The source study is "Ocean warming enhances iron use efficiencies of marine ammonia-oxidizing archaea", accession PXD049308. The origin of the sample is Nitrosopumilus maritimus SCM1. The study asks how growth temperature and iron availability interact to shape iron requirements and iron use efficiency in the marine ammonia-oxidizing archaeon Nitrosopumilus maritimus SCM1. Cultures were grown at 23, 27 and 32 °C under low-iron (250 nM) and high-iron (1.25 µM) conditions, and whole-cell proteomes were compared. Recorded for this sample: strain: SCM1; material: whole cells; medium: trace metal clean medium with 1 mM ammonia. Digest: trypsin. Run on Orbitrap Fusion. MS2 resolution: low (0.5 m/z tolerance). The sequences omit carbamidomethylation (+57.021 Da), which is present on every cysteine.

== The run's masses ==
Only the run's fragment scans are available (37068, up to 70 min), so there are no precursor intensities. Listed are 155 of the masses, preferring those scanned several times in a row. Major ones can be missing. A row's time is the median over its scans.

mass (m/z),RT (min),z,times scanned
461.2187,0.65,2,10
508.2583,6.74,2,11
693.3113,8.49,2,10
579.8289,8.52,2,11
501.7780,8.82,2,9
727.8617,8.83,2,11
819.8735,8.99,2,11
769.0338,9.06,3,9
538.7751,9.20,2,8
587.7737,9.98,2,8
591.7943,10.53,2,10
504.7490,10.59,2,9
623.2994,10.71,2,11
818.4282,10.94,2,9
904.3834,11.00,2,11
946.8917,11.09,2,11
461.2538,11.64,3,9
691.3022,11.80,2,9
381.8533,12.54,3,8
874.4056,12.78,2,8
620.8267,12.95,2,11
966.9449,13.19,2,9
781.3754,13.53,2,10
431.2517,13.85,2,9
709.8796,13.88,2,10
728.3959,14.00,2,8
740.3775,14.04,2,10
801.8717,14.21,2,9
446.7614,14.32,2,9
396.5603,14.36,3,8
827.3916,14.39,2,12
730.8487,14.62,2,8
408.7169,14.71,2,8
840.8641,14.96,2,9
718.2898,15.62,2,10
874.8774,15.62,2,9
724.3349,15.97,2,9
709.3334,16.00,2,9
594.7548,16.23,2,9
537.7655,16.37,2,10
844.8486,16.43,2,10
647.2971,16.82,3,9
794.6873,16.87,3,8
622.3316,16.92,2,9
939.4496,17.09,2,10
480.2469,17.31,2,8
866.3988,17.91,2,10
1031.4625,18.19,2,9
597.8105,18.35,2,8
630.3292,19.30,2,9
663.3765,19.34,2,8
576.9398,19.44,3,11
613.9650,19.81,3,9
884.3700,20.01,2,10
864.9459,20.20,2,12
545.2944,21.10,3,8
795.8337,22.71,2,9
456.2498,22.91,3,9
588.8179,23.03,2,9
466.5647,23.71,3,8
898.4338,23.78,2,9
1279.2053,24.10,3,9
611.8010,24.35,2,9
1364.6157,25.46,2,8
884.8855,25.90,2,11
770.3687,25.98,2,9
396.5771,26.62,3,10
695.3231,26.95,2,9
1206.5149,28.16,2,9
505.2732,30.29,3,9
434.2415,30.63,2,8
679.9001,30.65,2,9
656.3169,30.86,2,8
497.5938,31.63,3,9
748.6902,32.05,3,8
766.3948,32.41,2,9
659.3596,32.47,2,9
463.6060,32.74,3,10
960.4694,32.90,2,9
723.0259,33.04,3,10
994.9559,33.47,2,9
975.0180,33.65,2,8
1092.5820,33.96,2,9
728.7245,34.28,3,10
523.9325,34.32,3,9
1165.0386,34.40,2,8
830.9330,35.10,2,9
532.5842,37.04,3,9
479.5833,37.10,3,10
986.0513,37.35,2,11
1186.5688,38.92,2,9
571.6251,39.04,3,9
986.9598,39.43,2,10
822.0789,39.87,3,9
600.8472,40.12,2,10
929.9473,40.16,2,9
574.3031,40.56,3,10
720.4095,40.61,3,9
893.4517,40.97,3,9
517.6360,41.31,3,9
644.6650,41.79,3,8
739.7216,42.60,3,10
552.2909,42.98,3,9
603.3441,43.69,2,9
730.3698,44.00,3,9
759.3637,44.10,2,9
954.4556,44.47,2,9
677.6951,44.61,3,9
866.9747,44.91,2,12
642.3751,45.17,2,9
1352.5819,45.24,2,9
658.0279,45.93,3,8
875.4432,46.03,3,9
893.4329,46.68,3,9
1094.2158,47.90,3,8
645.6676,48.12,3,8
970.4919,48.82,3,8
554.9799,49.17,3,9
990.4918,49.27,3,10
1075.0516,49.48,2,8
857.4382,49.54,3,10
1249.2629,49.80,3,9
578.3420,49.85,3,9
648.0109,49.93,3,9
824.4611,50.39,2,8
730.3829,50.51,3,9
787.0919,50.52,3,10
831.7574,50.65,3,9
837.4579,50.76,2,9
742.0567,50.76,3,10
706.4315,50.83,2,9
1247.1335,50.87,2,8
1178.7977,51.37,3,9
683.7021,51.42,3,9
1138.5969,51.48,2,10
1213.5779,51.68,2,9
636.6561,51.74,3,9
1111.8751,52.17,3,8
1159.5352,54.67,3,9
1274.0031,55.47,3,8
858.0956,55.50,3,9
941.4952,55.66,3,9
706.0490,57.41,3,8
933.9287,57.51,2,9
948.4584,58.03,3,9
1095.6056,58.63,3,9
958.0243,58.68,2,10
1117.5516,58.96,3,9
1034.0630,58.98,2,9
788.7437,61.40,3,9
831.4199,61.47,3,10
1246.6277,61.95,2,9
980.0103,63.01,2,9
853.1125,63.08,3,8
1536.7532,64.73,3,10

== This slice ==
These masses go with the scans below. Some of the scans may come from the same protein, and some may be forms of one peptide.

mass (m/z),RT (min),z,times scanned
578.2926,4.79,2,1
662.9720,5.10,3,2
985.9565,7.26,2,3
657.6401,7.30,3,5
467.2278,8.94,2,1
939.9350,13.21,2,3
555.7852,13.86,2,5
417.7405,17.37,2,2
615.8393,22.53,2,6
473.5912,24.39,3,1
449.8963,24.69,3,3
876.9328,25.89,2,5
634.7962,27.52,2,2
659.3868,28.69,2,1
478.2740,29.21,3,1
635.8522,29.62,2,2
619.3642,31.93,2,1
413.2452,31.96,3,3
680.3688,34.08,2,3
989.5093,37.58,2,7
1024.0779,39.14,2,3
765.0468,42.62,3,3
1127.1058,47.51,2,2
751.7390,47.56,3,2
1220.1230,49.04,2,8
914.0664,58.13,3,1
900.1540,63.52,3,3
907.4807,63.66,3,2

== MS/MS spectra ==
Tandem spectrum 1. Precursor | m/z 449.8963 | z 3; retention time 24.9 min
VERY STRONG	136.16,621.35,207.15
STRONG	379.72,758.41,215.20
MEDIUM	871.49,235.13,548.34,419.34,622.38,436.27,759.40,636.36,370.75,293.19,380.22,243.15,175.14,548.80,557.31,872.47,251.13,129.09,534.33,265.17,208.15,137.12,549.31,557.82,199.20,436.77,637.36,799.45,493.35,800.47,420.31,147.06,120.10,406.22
Interpretation: AYEILHSDIMR [99%]
Peaks accounted for: {"136.16": "imm. Y", "175.14": "y1", "207.15": "a2", "235.13": "b2", "370.75": "y6-H2O++", "379.72": "y6++", "419.34": "y3", "420.31": "y3 isotope", "436.27": "y7++", "534.33": "y4", "548.34": "y9-H2O++", "557.31": "y9++", "621.35": "y5", "622.38": "y5 isotope", "758.41": "y6", "759.40": "y6 isotope", "871.49": "y7", "872.47": "y7 isotope"}

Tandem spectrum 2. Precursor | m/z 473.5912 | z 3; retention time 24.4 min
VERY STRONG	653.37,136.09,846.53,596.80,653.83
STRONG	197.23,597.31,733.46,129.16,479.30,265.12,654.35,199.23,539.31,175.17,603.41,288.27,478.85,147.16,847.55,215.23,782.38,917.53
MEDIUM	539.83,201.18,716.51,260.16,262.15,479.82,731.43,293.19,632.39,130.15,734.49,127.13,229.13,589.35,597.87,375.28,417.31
Interpretation: ELAMQITDEIKK [90%]
Peaks accounted for: {"129.16": "y1-H2O", "147.16": "y1", "215.23": "a2", "417.31": "a4", "632.39": "y5", "716.51": "y6-NH3", "733.46": "y6", "734.49": "y6 isotope", "846.53": "y7", "847.55": "y7 isotope"}

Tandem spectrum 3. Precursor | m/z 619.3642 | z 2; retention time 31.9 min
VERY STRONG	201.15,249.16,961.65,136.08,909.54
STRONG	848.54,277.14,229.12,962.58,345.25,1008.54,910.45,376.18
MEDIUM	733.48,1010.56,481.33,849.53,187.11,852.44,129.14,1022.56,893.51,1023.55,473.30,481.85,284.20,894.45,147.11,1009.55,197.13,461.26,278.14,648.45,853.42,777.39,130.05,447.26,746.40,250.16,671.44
Interpretation: YLIDFIKPTK [99%]
Peaks accounted for: {"129.14": "y1-H2O", "147.11": "y1", "249.16": "a2", "277.14": "b2", "345.25": "y3", "447.26": "b7++", "473.30": "y4", "481.33": "y8++", "733.48": "y6", "848.54": "y7", "849.53": "y7 isotope", "893.51": "b7", "961.65": "y8", "962.58": "y8 isotope"}

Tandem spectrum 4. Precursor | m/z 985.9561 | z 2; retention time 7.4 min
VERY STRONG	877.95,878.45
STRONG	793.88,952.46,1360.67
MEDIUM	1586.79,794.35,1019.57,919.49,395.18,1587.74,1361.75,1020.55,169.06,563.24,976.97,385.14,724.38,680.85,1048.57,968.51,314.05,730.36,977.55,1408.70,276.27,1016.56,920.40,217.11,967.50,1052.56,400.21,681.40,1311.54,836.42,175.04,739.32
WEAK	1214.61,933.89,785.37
Interpretation: SEPAPEPSKEPQMSEAEK [90%]
Peaks accounted for: {"217.11": "b2", "276.27": "y2", "314.05": "b3", "385.14": "b4", "563.24": "y5", "680.85": "y12++", "739.32": "b14-H2O++", "793.88": "y14++", "877.95": "y16++", "919.49": "y8", "920.40": "y8 isotope", "976.97": "prec-H2O++", "1048.57": "y9", "1052.56": "b10", "1360.67": "y12", "1361.75": "y12 isotope", "1408.70": "b13", "1586.79": "y14", "1587.74": "y14 isotope"}

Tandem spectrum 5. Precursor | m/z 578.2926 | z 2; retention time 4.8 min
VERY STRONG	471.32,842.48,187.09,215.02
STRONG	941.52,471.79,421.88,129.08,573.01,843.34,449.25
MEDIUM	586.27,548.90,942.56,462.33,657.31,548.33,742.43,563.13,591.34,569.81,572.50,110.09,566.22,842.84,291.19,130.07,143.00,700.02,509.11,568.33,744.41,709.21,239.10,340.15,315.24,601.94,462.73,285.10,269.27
Interpretation: DVVGQAHTGSGK [99%]
Peaks accounted for: {"110.09": "imm. H", "129.08": "y1-H2O", "187.09": "a2", "215.02": "b2", "291.19": "y3", "421.88": "y9++", "449.25": "y5", "471.32": "y10++ or a5", "568.33": "y6-H2O", "586.27": "y6", "657.31": "y7", "842.48": "y9", "941.52": "y10", "942.56": "y10 isotope"}

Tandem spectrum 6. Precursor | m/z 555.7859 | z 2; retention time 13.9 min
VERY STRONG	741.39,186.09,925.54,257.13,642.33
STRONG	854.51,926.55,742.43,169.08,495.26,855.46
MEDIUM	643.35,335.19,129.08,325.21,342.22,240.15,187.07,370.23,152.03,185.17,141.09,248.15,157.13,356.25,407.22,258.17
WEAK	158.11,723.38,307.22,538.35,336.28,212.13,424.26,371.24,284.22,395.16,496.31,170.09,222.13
Interpretation: GQAIVFCSTK [99%]
Peaks accounted for: {"129.08": "y1-H2O", "169.08": "b2-NH3", "186.09": "b2", "240.15": "b3-NH3", "248.15": "y2", "257.13": "b3", "335.19": "y3", "342.22": "a4", "370.23": "b4", "495.26": "y4", "496.31": "y4 isotope", "642.33": "y5", "643.35": "y5 isotope", "723.38": "y6-H2O", "741.39": "y6", "742.43": "y6 isotope", "854.51": "y7", "855.46": "y7 isotope", "925.54": "y8", "926.55": "y8 isotope"}

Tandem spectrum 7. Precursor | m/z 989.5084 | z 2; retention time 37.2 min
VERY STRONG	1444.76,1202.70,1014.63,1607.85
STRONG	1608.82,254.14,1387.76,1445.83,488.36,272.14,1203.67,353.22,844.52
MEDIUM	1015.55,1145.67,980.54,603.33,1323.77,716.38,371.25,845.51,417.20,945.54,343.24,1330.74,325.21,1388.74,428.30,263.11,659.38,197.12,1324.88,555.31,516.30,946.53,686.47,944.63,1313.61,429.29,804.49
Interpretation: VATVYGGQGMGLQLDALER [99%]
Peaks accounted for: {"254.14": "b3-H2O", "272.14": "b3", "343.24": "a4", "353.22": "b4-H2O", "371.25": "b4", "417.20": "y3", "488.36": "y4", "516.30": "b5-H2O", "603.33": "y5", "716.38": "y6", "804.49": "y15++", "844.52": "y7", "845.51": "y7 isotope", "980.54": "prec-H2O++", "1014.63": "y9", "1015.55": "y9 isotope", "1145.67": "y10", "1202.70": "y11", "1203.67": "y11 isotope", "1330.74": "y12", "1387.76": "y13", "1388.74": "y13 isotope", "1444.76": "y14", "1445.83": "y14 isotope", "1607.85": "y15", "1608.82": "y15 isotope"}

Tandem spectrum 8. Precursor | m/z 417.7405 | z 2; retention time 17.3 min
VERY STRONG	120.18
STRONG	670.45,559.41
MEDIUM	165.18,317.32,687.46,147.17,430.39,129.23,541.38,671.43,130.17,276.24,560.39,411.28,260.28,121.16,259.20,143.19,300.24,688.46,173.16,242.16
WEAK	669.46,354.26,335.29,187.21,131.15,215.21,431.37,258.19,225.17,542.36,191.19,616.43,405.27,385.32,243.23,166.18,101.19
Interpretation: FQELGLK [99%]
Peaks accounted for: {"129.23": "y1-H2O", "147.17": "y1", "258.19": "b2-H2O", "259.20": "b2-NH3", "260.28": "y2", "276.24": "b2", "300.24": "y3-NH3", "317.32": "y3", "405.27": "b3", "430.39": "y4", "431.37": "y4 isotope", "541.38": "y5-H2O", "559.41": "y5", "560.39": "y5 isotope", "669.46": "y6-H2O", "670.45": "b6-H2O or y6-NH3", "687.46": "y6", "688.46": "b6"}

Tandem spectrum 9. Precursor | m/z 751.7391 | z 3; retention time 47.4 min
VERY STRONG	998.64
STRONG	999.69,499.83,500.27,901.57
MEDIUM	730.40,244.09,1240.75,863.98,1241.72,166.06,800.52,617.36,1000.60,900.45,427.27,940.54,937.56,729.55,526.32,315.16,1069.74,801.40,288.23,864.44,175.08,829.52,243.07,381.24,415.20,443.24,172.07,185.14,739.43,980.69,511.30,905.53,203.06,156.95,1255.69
Interpretation: SDIDEGIVAIGNAPTALQEVIK [99%]
Peaks accounted for: {"175.08": "a2", "185.14": "b2-H2O", "203.06": "b2", "288.23": "a3", "499.83": "y9++", "617.36": "b6", "729.55": "y6", "730.40": "b7", "800.52": "y7", "829.52": "b8", "900.45": "b9", "901.57": "y8", "980.69": "y9-H2O", "998.64": "y9", "999.69": "y9 isotope", "1069.74": "y10", "1240.75": "y12", "1241.72": "y12 isotope", "1255.69": "b13"}

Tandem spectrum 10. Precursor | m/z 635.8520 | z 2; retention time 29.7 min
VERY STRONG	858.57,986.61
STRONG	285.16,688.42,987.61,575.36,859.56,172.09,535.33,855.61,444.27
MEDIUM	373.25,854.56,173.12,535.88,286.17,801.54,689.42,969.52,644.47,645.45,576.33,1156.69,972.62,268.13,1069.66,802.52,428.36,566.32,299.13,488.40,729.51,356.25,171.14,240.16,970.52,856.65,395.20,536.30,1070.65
Interpretation: NGIQGLIMAPTR [99%]
Peaks accounted for: {"172.09": "b2", "268.13": "b3-NH3", "285.16": "b3", "356.25": "y3-NH3", "373.25": "y3", "395.20": "b4-H2O", "444.27": "y4", "566.32": "b6-NH3", "575.36": "y5", "576.33": "y5 isotope", "688.42": "y6", "689.42": "y6 isotope", "801.54": "y7", "802.52": "y7 isotope", "858.57": "y8", "859.56": "y8 isotope", "969.52": "y9-NH3", "970.52": "y9-NH3 isotope", "986.61": "y9", "987.61": "y9 isotope", "1156.69": "y11"}

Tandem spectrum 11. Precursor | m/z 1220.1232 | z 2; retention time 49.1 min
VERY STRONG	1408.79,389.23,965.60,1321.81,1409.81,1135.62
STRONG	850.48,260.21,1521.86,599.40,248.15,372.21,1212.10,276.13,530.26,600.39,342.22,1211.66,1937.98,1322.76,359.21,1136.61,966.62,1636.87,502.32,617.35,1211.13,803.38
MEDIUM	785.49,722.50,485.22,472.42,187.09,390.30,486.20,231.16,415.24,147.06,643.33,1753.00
Interpretation: QFLLDADDLSGEGIDQSYLVIK [99%]
Peaks accounted for: {"147.06": "y1", "248.15": "a2", "260.21": "y2", "276.13": "b2", "342.22": "y3-NH3", "359.21": "y3", "372.21": "b3-NH3", "389.23": "b3", "390.30": "b3 isotope", "472.42": "y4", "485.22": "b4-NH3", "502.32": "b4", "599.40": "b5-H2O", "617.35": "b5", "722.50": "y6", "785.49": "b7-H2O", "803.38": "b7", "850.48": "y7", "965.60": "y8", "966.62": "y8 isotope", "1135.62": "y10", "1136.61": "y10 isotope", "1211.13": "prec-H2O++", "1212.10": "prec-NH3++", "1321.81": "y12", "1322.76": "y12 isotope", "1408.79": "y13", "1409.81": "y13 isotope", "1521.86": "y14", "1636.87": "y15", "1937.98": "y18"}

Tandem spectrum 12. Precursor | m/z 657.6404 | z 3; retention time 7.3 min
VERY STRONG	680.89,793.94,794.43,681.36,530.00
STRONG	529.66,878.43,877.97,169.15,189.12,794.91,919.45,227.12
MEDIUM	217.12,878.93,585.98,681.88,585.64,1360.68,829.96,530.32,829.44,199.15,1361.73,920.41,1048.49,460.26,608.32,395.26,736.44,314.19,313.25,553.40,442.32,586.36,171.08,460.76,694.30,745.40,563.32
The same neutral mass as scan 4, at another charge and at about the same time. The peaks in common include that scan's b3, y5, y8, y9, y12, y12++, y14++ and y16++.
Interpretation: SEPAPEPSKEPQMSEAEK [99%]
Peaks accounted for: {"189.12": "a2", "199.15": "b2-H2O", "217.12": "b2", "314.19": "b3", "460.26": "y8++", "530.00": "y14+++", "553.40": "y15+++", "563.32": "y5", "585.98": "y16+++", "680.89": "y12++", "694.30": "y6", "736.44": "y13-H2O++", "745.40": "y13++", "793.94": "y14++", "829.44": "y15++", "877.97": "y16++", "919.45": "y8", "920.41": "y8 isotope", "1048.49": "y9", "1360.68": "y12", "1361.73": "y12 isotope"}

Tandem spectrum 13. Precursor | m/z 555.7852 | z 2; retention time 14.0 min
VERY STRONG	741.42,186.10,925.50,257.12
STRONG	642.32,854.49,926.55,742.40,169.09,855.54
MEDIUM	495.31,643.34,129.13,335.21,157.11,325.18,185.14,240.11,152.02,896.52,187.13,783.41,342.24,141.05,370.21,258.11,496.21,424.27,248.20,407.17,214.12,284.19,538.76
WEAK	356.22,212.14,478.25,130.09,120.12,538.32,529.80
The same precursor as scan 6 and at about the same time. Shared peaks include that scan's b4, y2, y3, y4, y5, y6, y7 and y8.
Interpretation: GQAIVFCSTK [99%]
Peaks accounted for: {"120.12": "imm. F", "129.13": "y1-H2O", "169.09": "b2-NH3", "186.10": "b2", "240.11": "b3-NH3", "248.20": "y2", "257.12": "b3", "335.21": "y3", "342.24": "a4", "370.21": "b4", "478.25": "y4-NH3", "495.31": "y4", "496.21": "y4 isotope", "642.32": "y5", "643.34": "y5 isotope", "741.42": "y6", "742.40": "y6 isotope", "854.49": "y7", "855.54": "y7 isotope", "925.50": "y8", "926.55": "y8 isotope"}

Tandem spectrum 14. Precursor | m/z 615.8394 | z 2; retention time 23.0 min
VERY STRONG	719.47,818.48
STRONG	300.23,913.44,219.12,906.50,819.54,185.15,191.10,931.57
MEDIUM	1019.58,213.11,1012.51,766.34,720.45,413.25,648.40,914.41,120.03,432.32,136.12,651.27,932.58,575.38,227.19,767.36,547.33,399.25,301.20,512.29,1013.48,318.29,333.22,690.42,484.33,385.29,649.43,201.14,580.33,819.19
Interpretation: ADILVATDVASR [99%]
Peaks accounted for: {"300.23": "b3", "333.22": "y3", "385.29": "a4", "413.25": "b4", "432.32": "y4", "484.33": "a5", "512.29": "b5", "547.33": "y5", "580.33": "y11++", "648.40": "y6", "649.43": "y6 isotope", "719.47": "y7", "720.45": "y7 isotope", "818.48": "y8", "931.57": "y9", "932.58": "y9 isotope"}

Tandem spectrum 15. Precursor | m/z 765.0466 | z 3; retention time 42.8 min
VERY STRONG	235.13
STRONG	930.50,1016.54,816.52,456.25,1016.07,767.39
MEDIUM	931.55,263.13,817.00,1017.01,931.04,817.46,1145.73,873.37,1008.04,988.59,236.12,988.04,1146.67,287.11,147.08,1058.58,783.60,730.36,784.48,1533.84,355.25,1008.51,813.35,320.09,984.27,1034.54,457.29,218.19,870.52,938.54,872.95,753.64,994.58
Interpretation: DFGNDIVCNISKPEIMELAK [99%]
Peaks accounted for: {"147.08": "y1", "218.19": "y2", "235.13": "a2", "263.13": "b2", "320.09": "b3", "767.39": "y13++", "816.52": "y14++", "873.37": "y15++", "930.50": "y8", "1016.07": "y18++", "1058.58": "y9", "1145.73": "y10", "1146.67": "y10 isotope"}

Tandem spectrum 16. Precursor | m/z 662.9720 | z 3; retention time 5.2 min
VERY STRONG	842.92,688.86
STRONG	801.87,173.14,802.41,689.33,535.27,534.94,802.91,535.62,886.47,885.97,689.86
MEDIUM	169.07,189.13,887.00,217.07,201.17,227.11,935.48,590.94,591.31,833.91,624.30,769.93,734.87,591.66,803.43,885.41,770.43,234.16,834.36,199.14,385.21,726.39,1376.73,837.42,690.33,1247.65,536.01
Relative to scan 12, this peptide measures about 15.99 Da heavier. Shared peaks include that scan's b2. Shifted by that mass, divided by the ion's charge: that scan's y8 to 935.48, y12 to 1376.73, y12++ to 688.86, y14++ to 801.87, y14+++ to 535.27.
Interpretation: SEPAPEPSKEPQM(ox)SEAEK [90%]
Peaks accounted for: {"189.13": "a2", "199.14": "b2-H2O", "217.07": "b2", "385.21": "b4", "535.27": "y14+++", "590.94": "y16+++", "688.86": "y12++", "801.87": "y14++", "837.42": "y15++", "885.97": "y16++", "935.48": "y8", "1376.73": "y12"}

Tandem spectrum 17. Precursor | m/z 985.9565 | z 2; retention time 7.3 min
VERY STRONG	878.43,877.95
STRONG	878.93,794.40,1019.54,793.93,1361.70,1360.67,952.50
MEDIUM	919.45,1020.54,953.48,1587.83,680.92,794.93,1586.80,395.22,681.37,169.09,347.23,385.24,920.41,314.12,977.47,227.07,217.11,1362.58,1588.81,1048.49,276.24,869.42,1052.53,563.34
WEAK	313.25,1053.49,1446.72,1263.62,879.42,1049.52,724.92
Same precursor as scan 4 and at about the same time. Recurring here: scan 4's y5, y8, y9, y12, y12++, y14, y14++ and y16++.
Interpretation: SEPAPEPSKEPQMSEAEK [99%]
Peaks accounted for: {"217.11": "b2", "276.24": "y2", "314.12": "b3", "347.23": "y3", "385.24": "b4", "563.34": "y5", "680.92": "y12++", "793.93": "y14++", "877.95": "y16++", "919.45": "y8", "920.41": "y8 isotope", "1048.49": "y9", "1049.52": "y9 isotope", "1052.53": "b10", "1053.49": "b10 isotope", "1263.62": "y11", "1360.67": "y12", "1361.70": "y12 isotope", "1586.80": "y14", "1587.83": "y14 isotope"}

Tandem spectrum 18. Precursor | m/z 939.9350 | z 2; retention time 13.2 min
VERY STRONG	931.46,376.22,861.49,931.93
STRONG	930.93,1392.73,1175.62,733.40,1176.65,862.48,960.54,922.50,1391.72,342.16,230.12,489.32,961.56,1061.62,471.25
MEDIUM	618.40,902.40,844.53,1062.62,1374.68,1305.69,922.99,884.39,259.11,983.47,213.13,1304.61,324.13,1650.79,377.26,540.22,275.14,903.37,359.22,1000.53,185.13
Interpretation: QTEESENTVQDEITQK [99%]
Peaks accounted for: {"213.13": "b2-NH3", "230.12": "b2", "275.14": "y2", "342.16": "b3-NH3", "359.22": "b3", "376.22": "y3", "377.26": "y3 isotope", "471.25": "b4-NH3", "489.32": "y4", "618.40": "y5", "733.40": "y6", "844.53": "y7-NH3", "861.49": "y7", "862.48": "y7 isotope", "902.40": "b8-NH3", "903.37": "b8-NH3 isotope", "930.93": "prec-H2O++", "960.54": "y8", "1000.53": "b9-H2O", "1061.62": "y9", "1062.62": "y9 isotope", "1175.62": "y10", "1176.65": "y10 isotope", "1304.61": "y11", "1374.68": "y12-NH3", "1391.72": "y12"}

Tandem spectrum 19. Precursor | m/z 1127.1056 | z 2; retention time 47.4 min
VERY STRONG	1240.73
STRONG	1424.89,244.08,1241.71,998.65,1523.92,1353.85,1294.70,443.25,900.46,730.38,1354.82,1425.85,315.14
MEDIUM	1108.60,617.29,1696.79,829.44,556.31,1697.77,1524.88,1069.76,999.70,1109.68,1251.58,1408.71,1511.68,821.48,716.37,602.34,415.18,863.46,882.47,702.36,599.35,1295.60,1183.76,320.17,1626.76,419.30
The same neutral mass as scan 9, at another charge and at about the same time. Shared peaks include that scan's b6, b7, b8, b9, y9, y10 and y12.
Interpretation: SDIDEGIVAIGNAPTALQEVIK [90%]
Peaks accounted for: {"599.35": "y5-NH3 or b6-H2O", "617.29": "b6", "702.36": "a7", "730.38": "b7", "829.44": "b8", "882.47": "b9-H2O", "900.46": "b9", "998.65": "y9", "999.70": "y9 isotope", "1069.76": "y10", "1183.76": "y11", "1240.73": "y12", "1241.71": "y12 isotope", "1353.85": "y13", "1354.82": "y13 isotope", "1424.89": "y14", "1425.85": "y14 isotope", "1523.92": "y15"}

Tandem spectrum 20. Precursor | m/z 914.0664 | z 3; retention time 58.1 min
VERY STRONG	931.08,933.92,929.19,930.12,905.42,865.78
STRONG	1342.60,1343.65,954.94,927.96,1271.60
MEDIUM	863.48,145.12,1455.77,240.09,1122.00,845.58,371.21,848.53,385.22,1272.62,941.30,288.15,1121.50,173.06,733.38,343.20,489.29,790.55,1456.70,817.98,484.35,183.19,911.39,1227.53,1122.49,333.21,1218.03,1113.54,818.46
Interpretation: GQSIEDASM(ox)QM(ox)IEDEIGSHPYNEK [60%]; alternatively other [40%]
Peaks accounted for: {"905.42": "b16++", "931.08": "y8", "933.92": "b17++", "1113.54": "y19++", "1271.60": "y11-NH3", "1272.62": "y11-NH3 isotope"}

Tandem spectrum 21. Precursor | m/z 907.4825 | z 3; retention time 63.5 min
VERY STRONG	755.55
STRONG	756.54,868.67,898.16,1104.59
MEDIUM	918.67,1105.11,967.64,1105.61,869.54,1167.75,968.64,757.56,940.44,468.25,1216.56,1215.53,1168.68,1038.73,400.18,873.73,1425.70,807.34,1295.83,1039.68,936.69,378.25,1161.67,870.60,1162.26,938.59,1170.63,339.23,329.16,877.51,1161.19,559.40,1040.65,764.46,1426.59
Interpretation: GLNDLGFEEAFPIQEAVIPVLLTGR with a sodium ion in place of a proton (+21.982 Da); the site is not settled [40%]; alternatively other [60%]
Peaks accounted for: {"378.25": "y7++", "400.18": "b4", "559.40": "y5", "755.55": "y7", "756.54": "y7 isotope", "868.67": "y8", "869.54": "y8 isotope", "877.51": "b16++", "967.64": "y9", "968.64": "y9 isotope", "1038.73": "y10", "1039.68": "y10 isotope", "1104.59": "y20++", "1161.19": "y21++", "1167.75": "y11", "1168.68": "y11 isotope", "1215.53": "b11", "1295.83": "y12", "1425.70": "b13", "1426.59": "b13 isotope"}

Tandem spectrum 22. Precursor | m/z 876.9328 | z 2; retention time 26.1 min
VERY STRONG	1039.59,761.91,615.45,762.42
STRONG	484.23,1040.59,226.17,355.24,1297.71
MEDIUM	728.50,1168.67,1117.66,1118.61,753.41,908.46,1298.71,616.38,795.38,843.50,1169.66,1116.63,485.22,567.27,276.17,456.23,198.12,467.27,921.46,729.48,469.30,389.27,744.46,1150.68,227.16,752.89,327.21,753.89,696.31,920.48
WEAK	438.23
Interpretation: ETPQEEPVDIPEIEK [99%]
Peaks accounted for: {"276.17": "y2", "389.27": "y3", "438.23": "b4-H2O", "456.23": "b4", "567.27": "b5-H2O", "615.45": "y5", "616.38": "y5 isotope", "696.31": "b6-H2O", "728.50": "y6", "729.48": "y6 isotope", "752.89": "y13-H2O++", "761.91": "y13++", "843.50": "y7", "1039.59": "y9", "1040.59": "y9 isotope", "1150.68": "y10-H2O", "1168.67": "y10", "1169.66": "y10 isotope", "1297.71": "y11", "1298.71": "y11 isotope"}

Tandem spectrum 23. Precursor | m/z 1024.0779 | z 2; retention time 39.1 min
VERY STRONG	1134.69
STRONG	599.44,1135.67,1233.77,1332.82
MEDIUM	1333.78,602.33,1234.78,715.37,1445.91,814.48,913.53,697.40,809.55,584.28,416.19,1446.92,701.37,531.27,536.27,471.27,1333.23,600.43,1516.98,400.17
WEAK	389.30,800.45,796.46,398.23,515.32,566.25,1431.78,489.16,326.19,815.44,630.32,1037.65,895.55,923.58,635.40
Interpretation: LADSGSAIVVPNNPIPLIEK [99%]
Peaks accounted for: {"389.30": "y3", "416.19": "a5", "531.27": "b6", "584.28": "b7-H2O", "599.44": "y5", "600.43": "y5 isotope", "602.33": "b7", "697.40": "b8-H2O", "715.37": "b8", "796.46": "b9-H2O", "809.55": "y7", "814.48": "b9", "815.44": "b9 isotope", "895.55": "b10-H2O", "913.53": "b10", "923.58": "y8", "1037.65": "y9", "1134.69": "y10", "1135.67": "y10 isotope", "1233.77": "y11", "1234.78": "y11 isotope", "1332.82": "y12", "1431.78": "b15-NH3", "1445.91": "y13", "1446.92": "y13 isotope", "1516.98": "y14"}

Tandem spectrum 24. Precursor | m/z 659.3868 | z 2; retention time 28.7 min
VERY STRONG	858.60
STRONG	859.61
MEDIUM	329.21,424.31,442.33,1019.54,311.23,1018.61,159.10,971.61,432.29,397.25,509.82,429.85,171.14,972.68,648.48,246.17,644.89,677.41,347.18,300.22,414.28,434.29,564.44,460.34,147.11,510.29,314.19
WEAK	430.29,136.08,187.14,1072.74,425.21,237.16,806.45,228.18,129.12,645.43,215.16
Interpretation: TGSTLPITLSVTK [99%]
Peaks accounted for: {"129.12": "y1-H2O", "147.11": "y1", "159.10": "b2", "228.18": "b3-H2O", "246.17": "b3", "329.21": "b4-H2O or y3-H2O", "429.85": "y8++", "432.29": "a5", "434.29": "y4", "442.33": "b5-H2O", "460.34": "b5", "648.48": "y6", "858.60": "y8", "859.61": "y8 isotope", "971.61": "y9 or b10", "1072.74": "y10"}

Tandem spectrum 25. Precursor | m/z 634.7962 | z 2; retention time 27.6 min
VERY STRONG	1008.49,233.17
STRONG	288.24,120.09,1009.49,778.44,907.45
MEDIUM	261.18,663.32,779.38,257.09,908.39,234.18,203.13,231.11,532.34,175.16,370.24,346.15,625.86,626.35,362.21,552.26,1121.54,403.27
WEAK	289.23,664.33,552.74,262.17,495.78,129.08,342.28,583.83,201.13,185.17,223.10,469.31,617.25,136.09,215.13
Interpretation: FLTEDMEDIR [99%]
Peaks accounted for: {"175.16": "y1", "233.17": "a2", "261.18": "b2", "288.24": "y2", "362.21": "b3", "403.27": "y3", "495.78": "y8-H2O++", "532.34": "y4", "552.26": "y9-H2O++", "625.86": "prec-H2O++", "663.32": "y5", "664.33": "y5 isotope", "778.44": "y6", "779.38": "y6 isotope", "907.45": "y7", "908.39": "y7 isotope", "1008.49": "y8", "1009.49": "y8 isotope", "1121.54": "y9"}

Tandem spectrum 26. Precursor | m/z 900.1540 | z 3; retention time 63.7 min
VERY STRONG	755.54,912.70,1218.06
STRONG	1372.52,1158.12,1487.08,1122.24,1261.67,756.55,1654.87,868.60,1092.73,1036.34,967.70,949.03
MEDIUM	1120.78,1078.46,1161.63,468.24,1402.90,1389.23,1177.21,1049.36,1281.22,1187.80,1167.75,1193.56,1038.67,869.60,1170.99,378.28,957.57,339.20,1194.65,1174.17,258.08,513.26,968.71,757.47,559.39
Interpretation: GLNDLGFEEAFPIQEAVIPVLLTGR [90%]
Peaks accounted for: {"378.28": "y7++", "513.26": "b5", "559.39": "y5", "755.54": "y7", "756.55": "y7 isotope", "868.60": "y8", "869.60": "y8 isotope", "957.57": "b9-H2O", "967.70": "y9", "968.71": "y9 isotope", "1038.67": "y10", "1167.75": "y11", "1193.56": "b11", "1194.65": "b11 isotope"}

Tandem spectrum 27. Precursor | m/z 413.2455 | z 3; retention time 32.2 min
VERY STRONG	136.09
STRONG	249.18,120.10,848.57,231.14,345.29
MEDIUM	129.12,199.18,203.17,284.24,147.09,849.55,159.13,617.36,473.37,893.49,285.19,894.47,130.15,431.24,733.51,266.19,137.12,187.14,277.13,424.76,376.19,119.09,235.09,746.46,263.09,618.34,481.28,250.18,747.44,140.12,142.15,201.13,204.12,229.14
Same neutral mass as scan 3, at another charge and at about the same time. Recurring here: scan 3's b2, b7, y1, y3, y4, y6, y7 and y8++.
Interpretation: YLIDFIKPTK [99%]
Peaks accounted for: {"120.10": "imm. F", "129.12": "y1-H2O", "136.09": "imm. Y", "147.09": "y1", "231.14": "y2-NH3", "249.18": "a2", "277.13": "b2", "345.29": "y3", "424.76": "y7++", "473.37": "y4", "481.28": "y8++", "733.51": "y6", "848.57": "y7", "849.55": "y7 isotope", "893.49": "b7"}

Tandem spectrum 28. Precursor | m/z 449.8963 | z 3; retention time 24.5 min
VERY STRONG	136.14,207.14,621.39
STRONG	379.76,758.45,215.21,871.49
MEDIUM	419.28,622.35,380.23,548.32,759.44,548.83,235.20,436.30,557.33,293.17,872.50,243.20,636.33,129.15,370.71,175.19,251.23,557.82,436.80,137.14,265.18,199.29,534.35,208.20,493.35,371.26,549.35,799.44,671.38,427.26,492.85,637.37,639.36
Same precursor as scan 1 and at about the same time. The peaks in common include scan 1's y3, y4, y5, y6, y6++, y7, y7++ and y9++.
Interpretation: AYEILHSDIMR [99%]
Peaks accounted for: {"136.14": "imm. Y", "175.19": "y1", "207.14": "a2", "235.20": "b2", "370.71": "y6-H2O++", "379.76": "y6++", "419.28": "y3", "427.26": "y7-H2O++", "436.30": "y7++", "492.85": "y8++", "534.35": "y4", "548.32": "y9-H2O++", "557.33": "y9++", "621.39": "y5", "622.35": "y5 isotope", "758.45": "y6", "759.44": "y6 isotope", "871.49": "y7", "872.50": "y7 isotope"}

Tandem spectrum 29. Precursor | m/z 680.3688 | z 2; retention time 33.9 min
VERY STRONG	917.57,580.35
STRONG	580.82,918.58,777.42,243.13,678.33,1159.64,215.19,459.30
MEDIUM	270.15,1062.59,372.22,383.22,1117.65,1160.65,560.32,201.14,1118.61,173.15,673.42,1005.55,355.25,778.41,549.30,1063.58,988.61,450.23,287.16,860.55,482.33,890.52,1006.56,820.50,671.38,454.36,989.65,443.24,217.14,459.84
Interpretation: LEEAPFITNLGR [99%]
Peaks accounted for: {"215.19": "a2", "243.13": "b2", "372.22": "b3", "443.24": "b4", "459.30": "y4", "560.32": "y5", "671.38": "prec-H2O++", "673.42": "y6", "820.50": "y7", "917.57": "y8", "918.58": "y8 isotope", "988.61": "y9", "989.65": "y9 isotope", "1117.65": "y10"}

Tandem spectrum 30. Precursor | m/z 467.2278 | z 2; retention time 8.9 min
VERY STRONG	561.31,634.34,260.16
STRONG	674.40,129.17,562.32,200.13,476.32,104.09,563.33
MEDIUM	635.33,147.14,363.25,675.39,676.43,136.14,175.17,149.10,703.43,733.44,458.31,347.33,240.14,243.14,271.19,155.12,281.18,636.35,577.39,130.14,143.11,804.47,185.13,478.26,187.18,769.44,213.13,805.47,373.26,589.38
Interpretation: MQLPSSDR [90%]
Peaks accounted for: {"175.17": "y1", "243.14": "b2-NH3", "260.16": "b2", "281.18": "y5++", "373.26": "b3", "458.31": "prec-H2O++", "561.31": "y5", "562.32": "y5 isotope", "674.40": "y6", "675.39": "y6 isotope"}

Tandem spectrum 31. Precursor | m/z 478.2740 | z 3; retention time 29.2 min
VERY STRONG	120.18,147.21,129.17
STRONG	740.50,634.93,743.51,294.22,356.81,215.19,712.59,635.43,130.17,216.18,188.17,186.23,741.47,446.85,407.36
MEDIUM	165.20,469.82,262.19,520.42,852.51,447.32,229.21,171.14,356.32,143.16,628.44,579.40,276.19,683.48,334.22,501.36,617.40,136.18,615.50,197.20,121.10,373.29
Interpretation: FQELGLKEDILK [90%]
Peaks accounted for: {"120.18": "imm. F", "129.17": "y1-H2O", "147.21": "y1", "276.19": "b2", "356.32": "y3-NH3", "373.29": "y3 or y6++", "579.40": "y10++", "617.40": "y5"}

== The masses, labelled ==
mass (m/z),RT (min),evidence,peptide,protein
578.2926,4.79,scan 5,DVVGQAHTGSGK,DEAD/DEAH box helicase domain protein (A9A5S3)
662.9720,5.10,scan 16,SEPAPEPSKEPQM(ox)SEAEK,Uncharacterized protein (A9A547)
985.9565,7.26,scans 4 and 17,SEPAPEPSKEPQMSEAEK,Uncharacterized protein (A9A547)
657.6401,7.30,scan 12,SEPAPEPSKEPQMSEAEK,Uncharacterized protein (A9A547)
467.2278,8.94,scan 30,MQLPSSDR,Uncharacterized protein (A9A547)
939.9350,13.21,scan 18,QTEESENTVQDEITQK,Uncharacterized protein (A9A2I5)
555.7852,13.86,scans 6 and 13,GQAIVFCSTK,DEAD/DEAH box helicase domain protein (A9A5S3)
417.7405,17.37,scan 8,FQELGLK,DEAD/DEAH box helicase domain protein (A9A5S3)
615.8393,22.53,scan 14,ADILVATDVASR,DEAD/DEAH box helicase domain protein (A9A5S3)
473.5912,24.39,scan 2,ELAMQITDEIKK,DEAD/DEAH box helicase domain protein (A9A5S3)
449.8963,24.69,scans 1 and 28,AYEILHSDIMR,CASTOR ACT domain-containing protein (A9A500)
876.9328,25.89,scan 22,ETPQEEPVDIPEIEK,Uncharacterized protein (A9A547)
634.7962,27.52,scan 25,FLTEDMEDIR,CASTOR ACT domain-containing protein (A9A500)
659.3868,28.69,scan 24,TGSTLPITLSVTK,Uncharacterized protein (A9A2I5)
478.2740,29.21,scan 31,FQELGLKEDILK,DEAD/DEAH box helicase domain protein (A9A5S3)
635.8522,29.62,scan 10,NGIQGLIMAPTR,DEAD/DEAH box helicase domain protein (A9A5S3)
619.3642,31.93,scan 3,YLIDFIKPTK,DEAD/DEAH box helicase domain protein (A9A5S3)
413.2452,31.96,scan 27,YLIDFIKPTK,DEAD/DEAH box helicase domain protein (A9A5S3)
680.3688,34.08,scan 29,LEEAPFITNLGR,Precorrin-8X methylmutase CbiC/CobH (A9A119)
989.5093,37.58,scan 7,VATVYGGQGMGLQLDALER,DEAD/DEAH box helicase domain protein (A9A5S3)
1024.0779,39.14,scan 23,LADSGSAIVVPNNPIPLIEK,Uncharacterized protein (A9A2I5)
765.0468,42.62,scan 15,DFGNDIVCNISKPEIMELAK,Precorrin-8X methylmutase CbiC/CobH (A9A119)
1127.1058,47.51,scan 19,SDIDEGIVAIGNAPTALQEVIK,Precorrin-8X methylmutase CbiC/CobH (A9A119)
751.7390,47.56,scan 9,SDIDEGIVAIGNAPTALQEVIK,Precorrin-8X methylmutase CbiC/CobH (A9A119)
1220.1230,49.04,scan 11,QFLLDADDLSGEGIDQSYLVIK,DEAD/DEAH box helicase domain protein (A9A5S3)
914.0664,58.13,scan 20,GQSIEDASM(ox)QM(ox)IEDEIGSHPYNEK (uncertain),"Precorrin-8X methylmutase CbiC/CobH (A9A119), if the peptide is right"
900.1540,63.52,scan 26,GLNDLGFEEAFPIQEAVIPVLLTGR,DEAD/DEAH box helicase domain protein (A9A5S3)
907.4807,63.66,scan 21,"GLNDLGFEEAFPIQEAVIPVLLTGR, carrying a sodium ion in place of a proton (+21.982 Da) at an undetermined site (only a guess)","DEAD/DEAH box helicase domain protein (A9A5S3), if the peptide is right"

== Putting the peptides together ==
- Scans 1, 25 and 28: 2 peptides of CASTOR ACT domain-containing protein (Nmar_0009, A9A500). These scans cover residues 126-135 and 205-215 of its 216 residues.
- Scans 2, 3, 5, 6, 7, 8, 10, 11, 13, 14, 26, 27 and 31: 11 peptides of DEAD/DEAH box helicase domain protein (Nmar_1182, A9A5S3). These scans cover residues 4-52, 68-91, 100-118, 201-222, 229-248 and 289-300 of its 440 residues. Scan 21 may belong here too.
- Scans 4, 12, 16, 17, 22 and 30: 3 peptides of Uncharacterized protein (Nmar_0056, A9A547). These scans cover residues 21-53 and 114-121 of its 158 residues.
- Scans 9, 15, 19 and 29: 3 peptides of Precorrin-8X methylmutase CbiC/CobH (Nmar_0080, A9A119). These scans cover residues 90-109, 125-146 and 178-189 of its 213 residues. Scan 20 may belong here too.
- Scans 18, 23 and 24: 3 peptides of Uncharacterized protein (Nmar_1328, A9A2I5). These scans cover residues 74-109 and 292-304 of its 486 residues.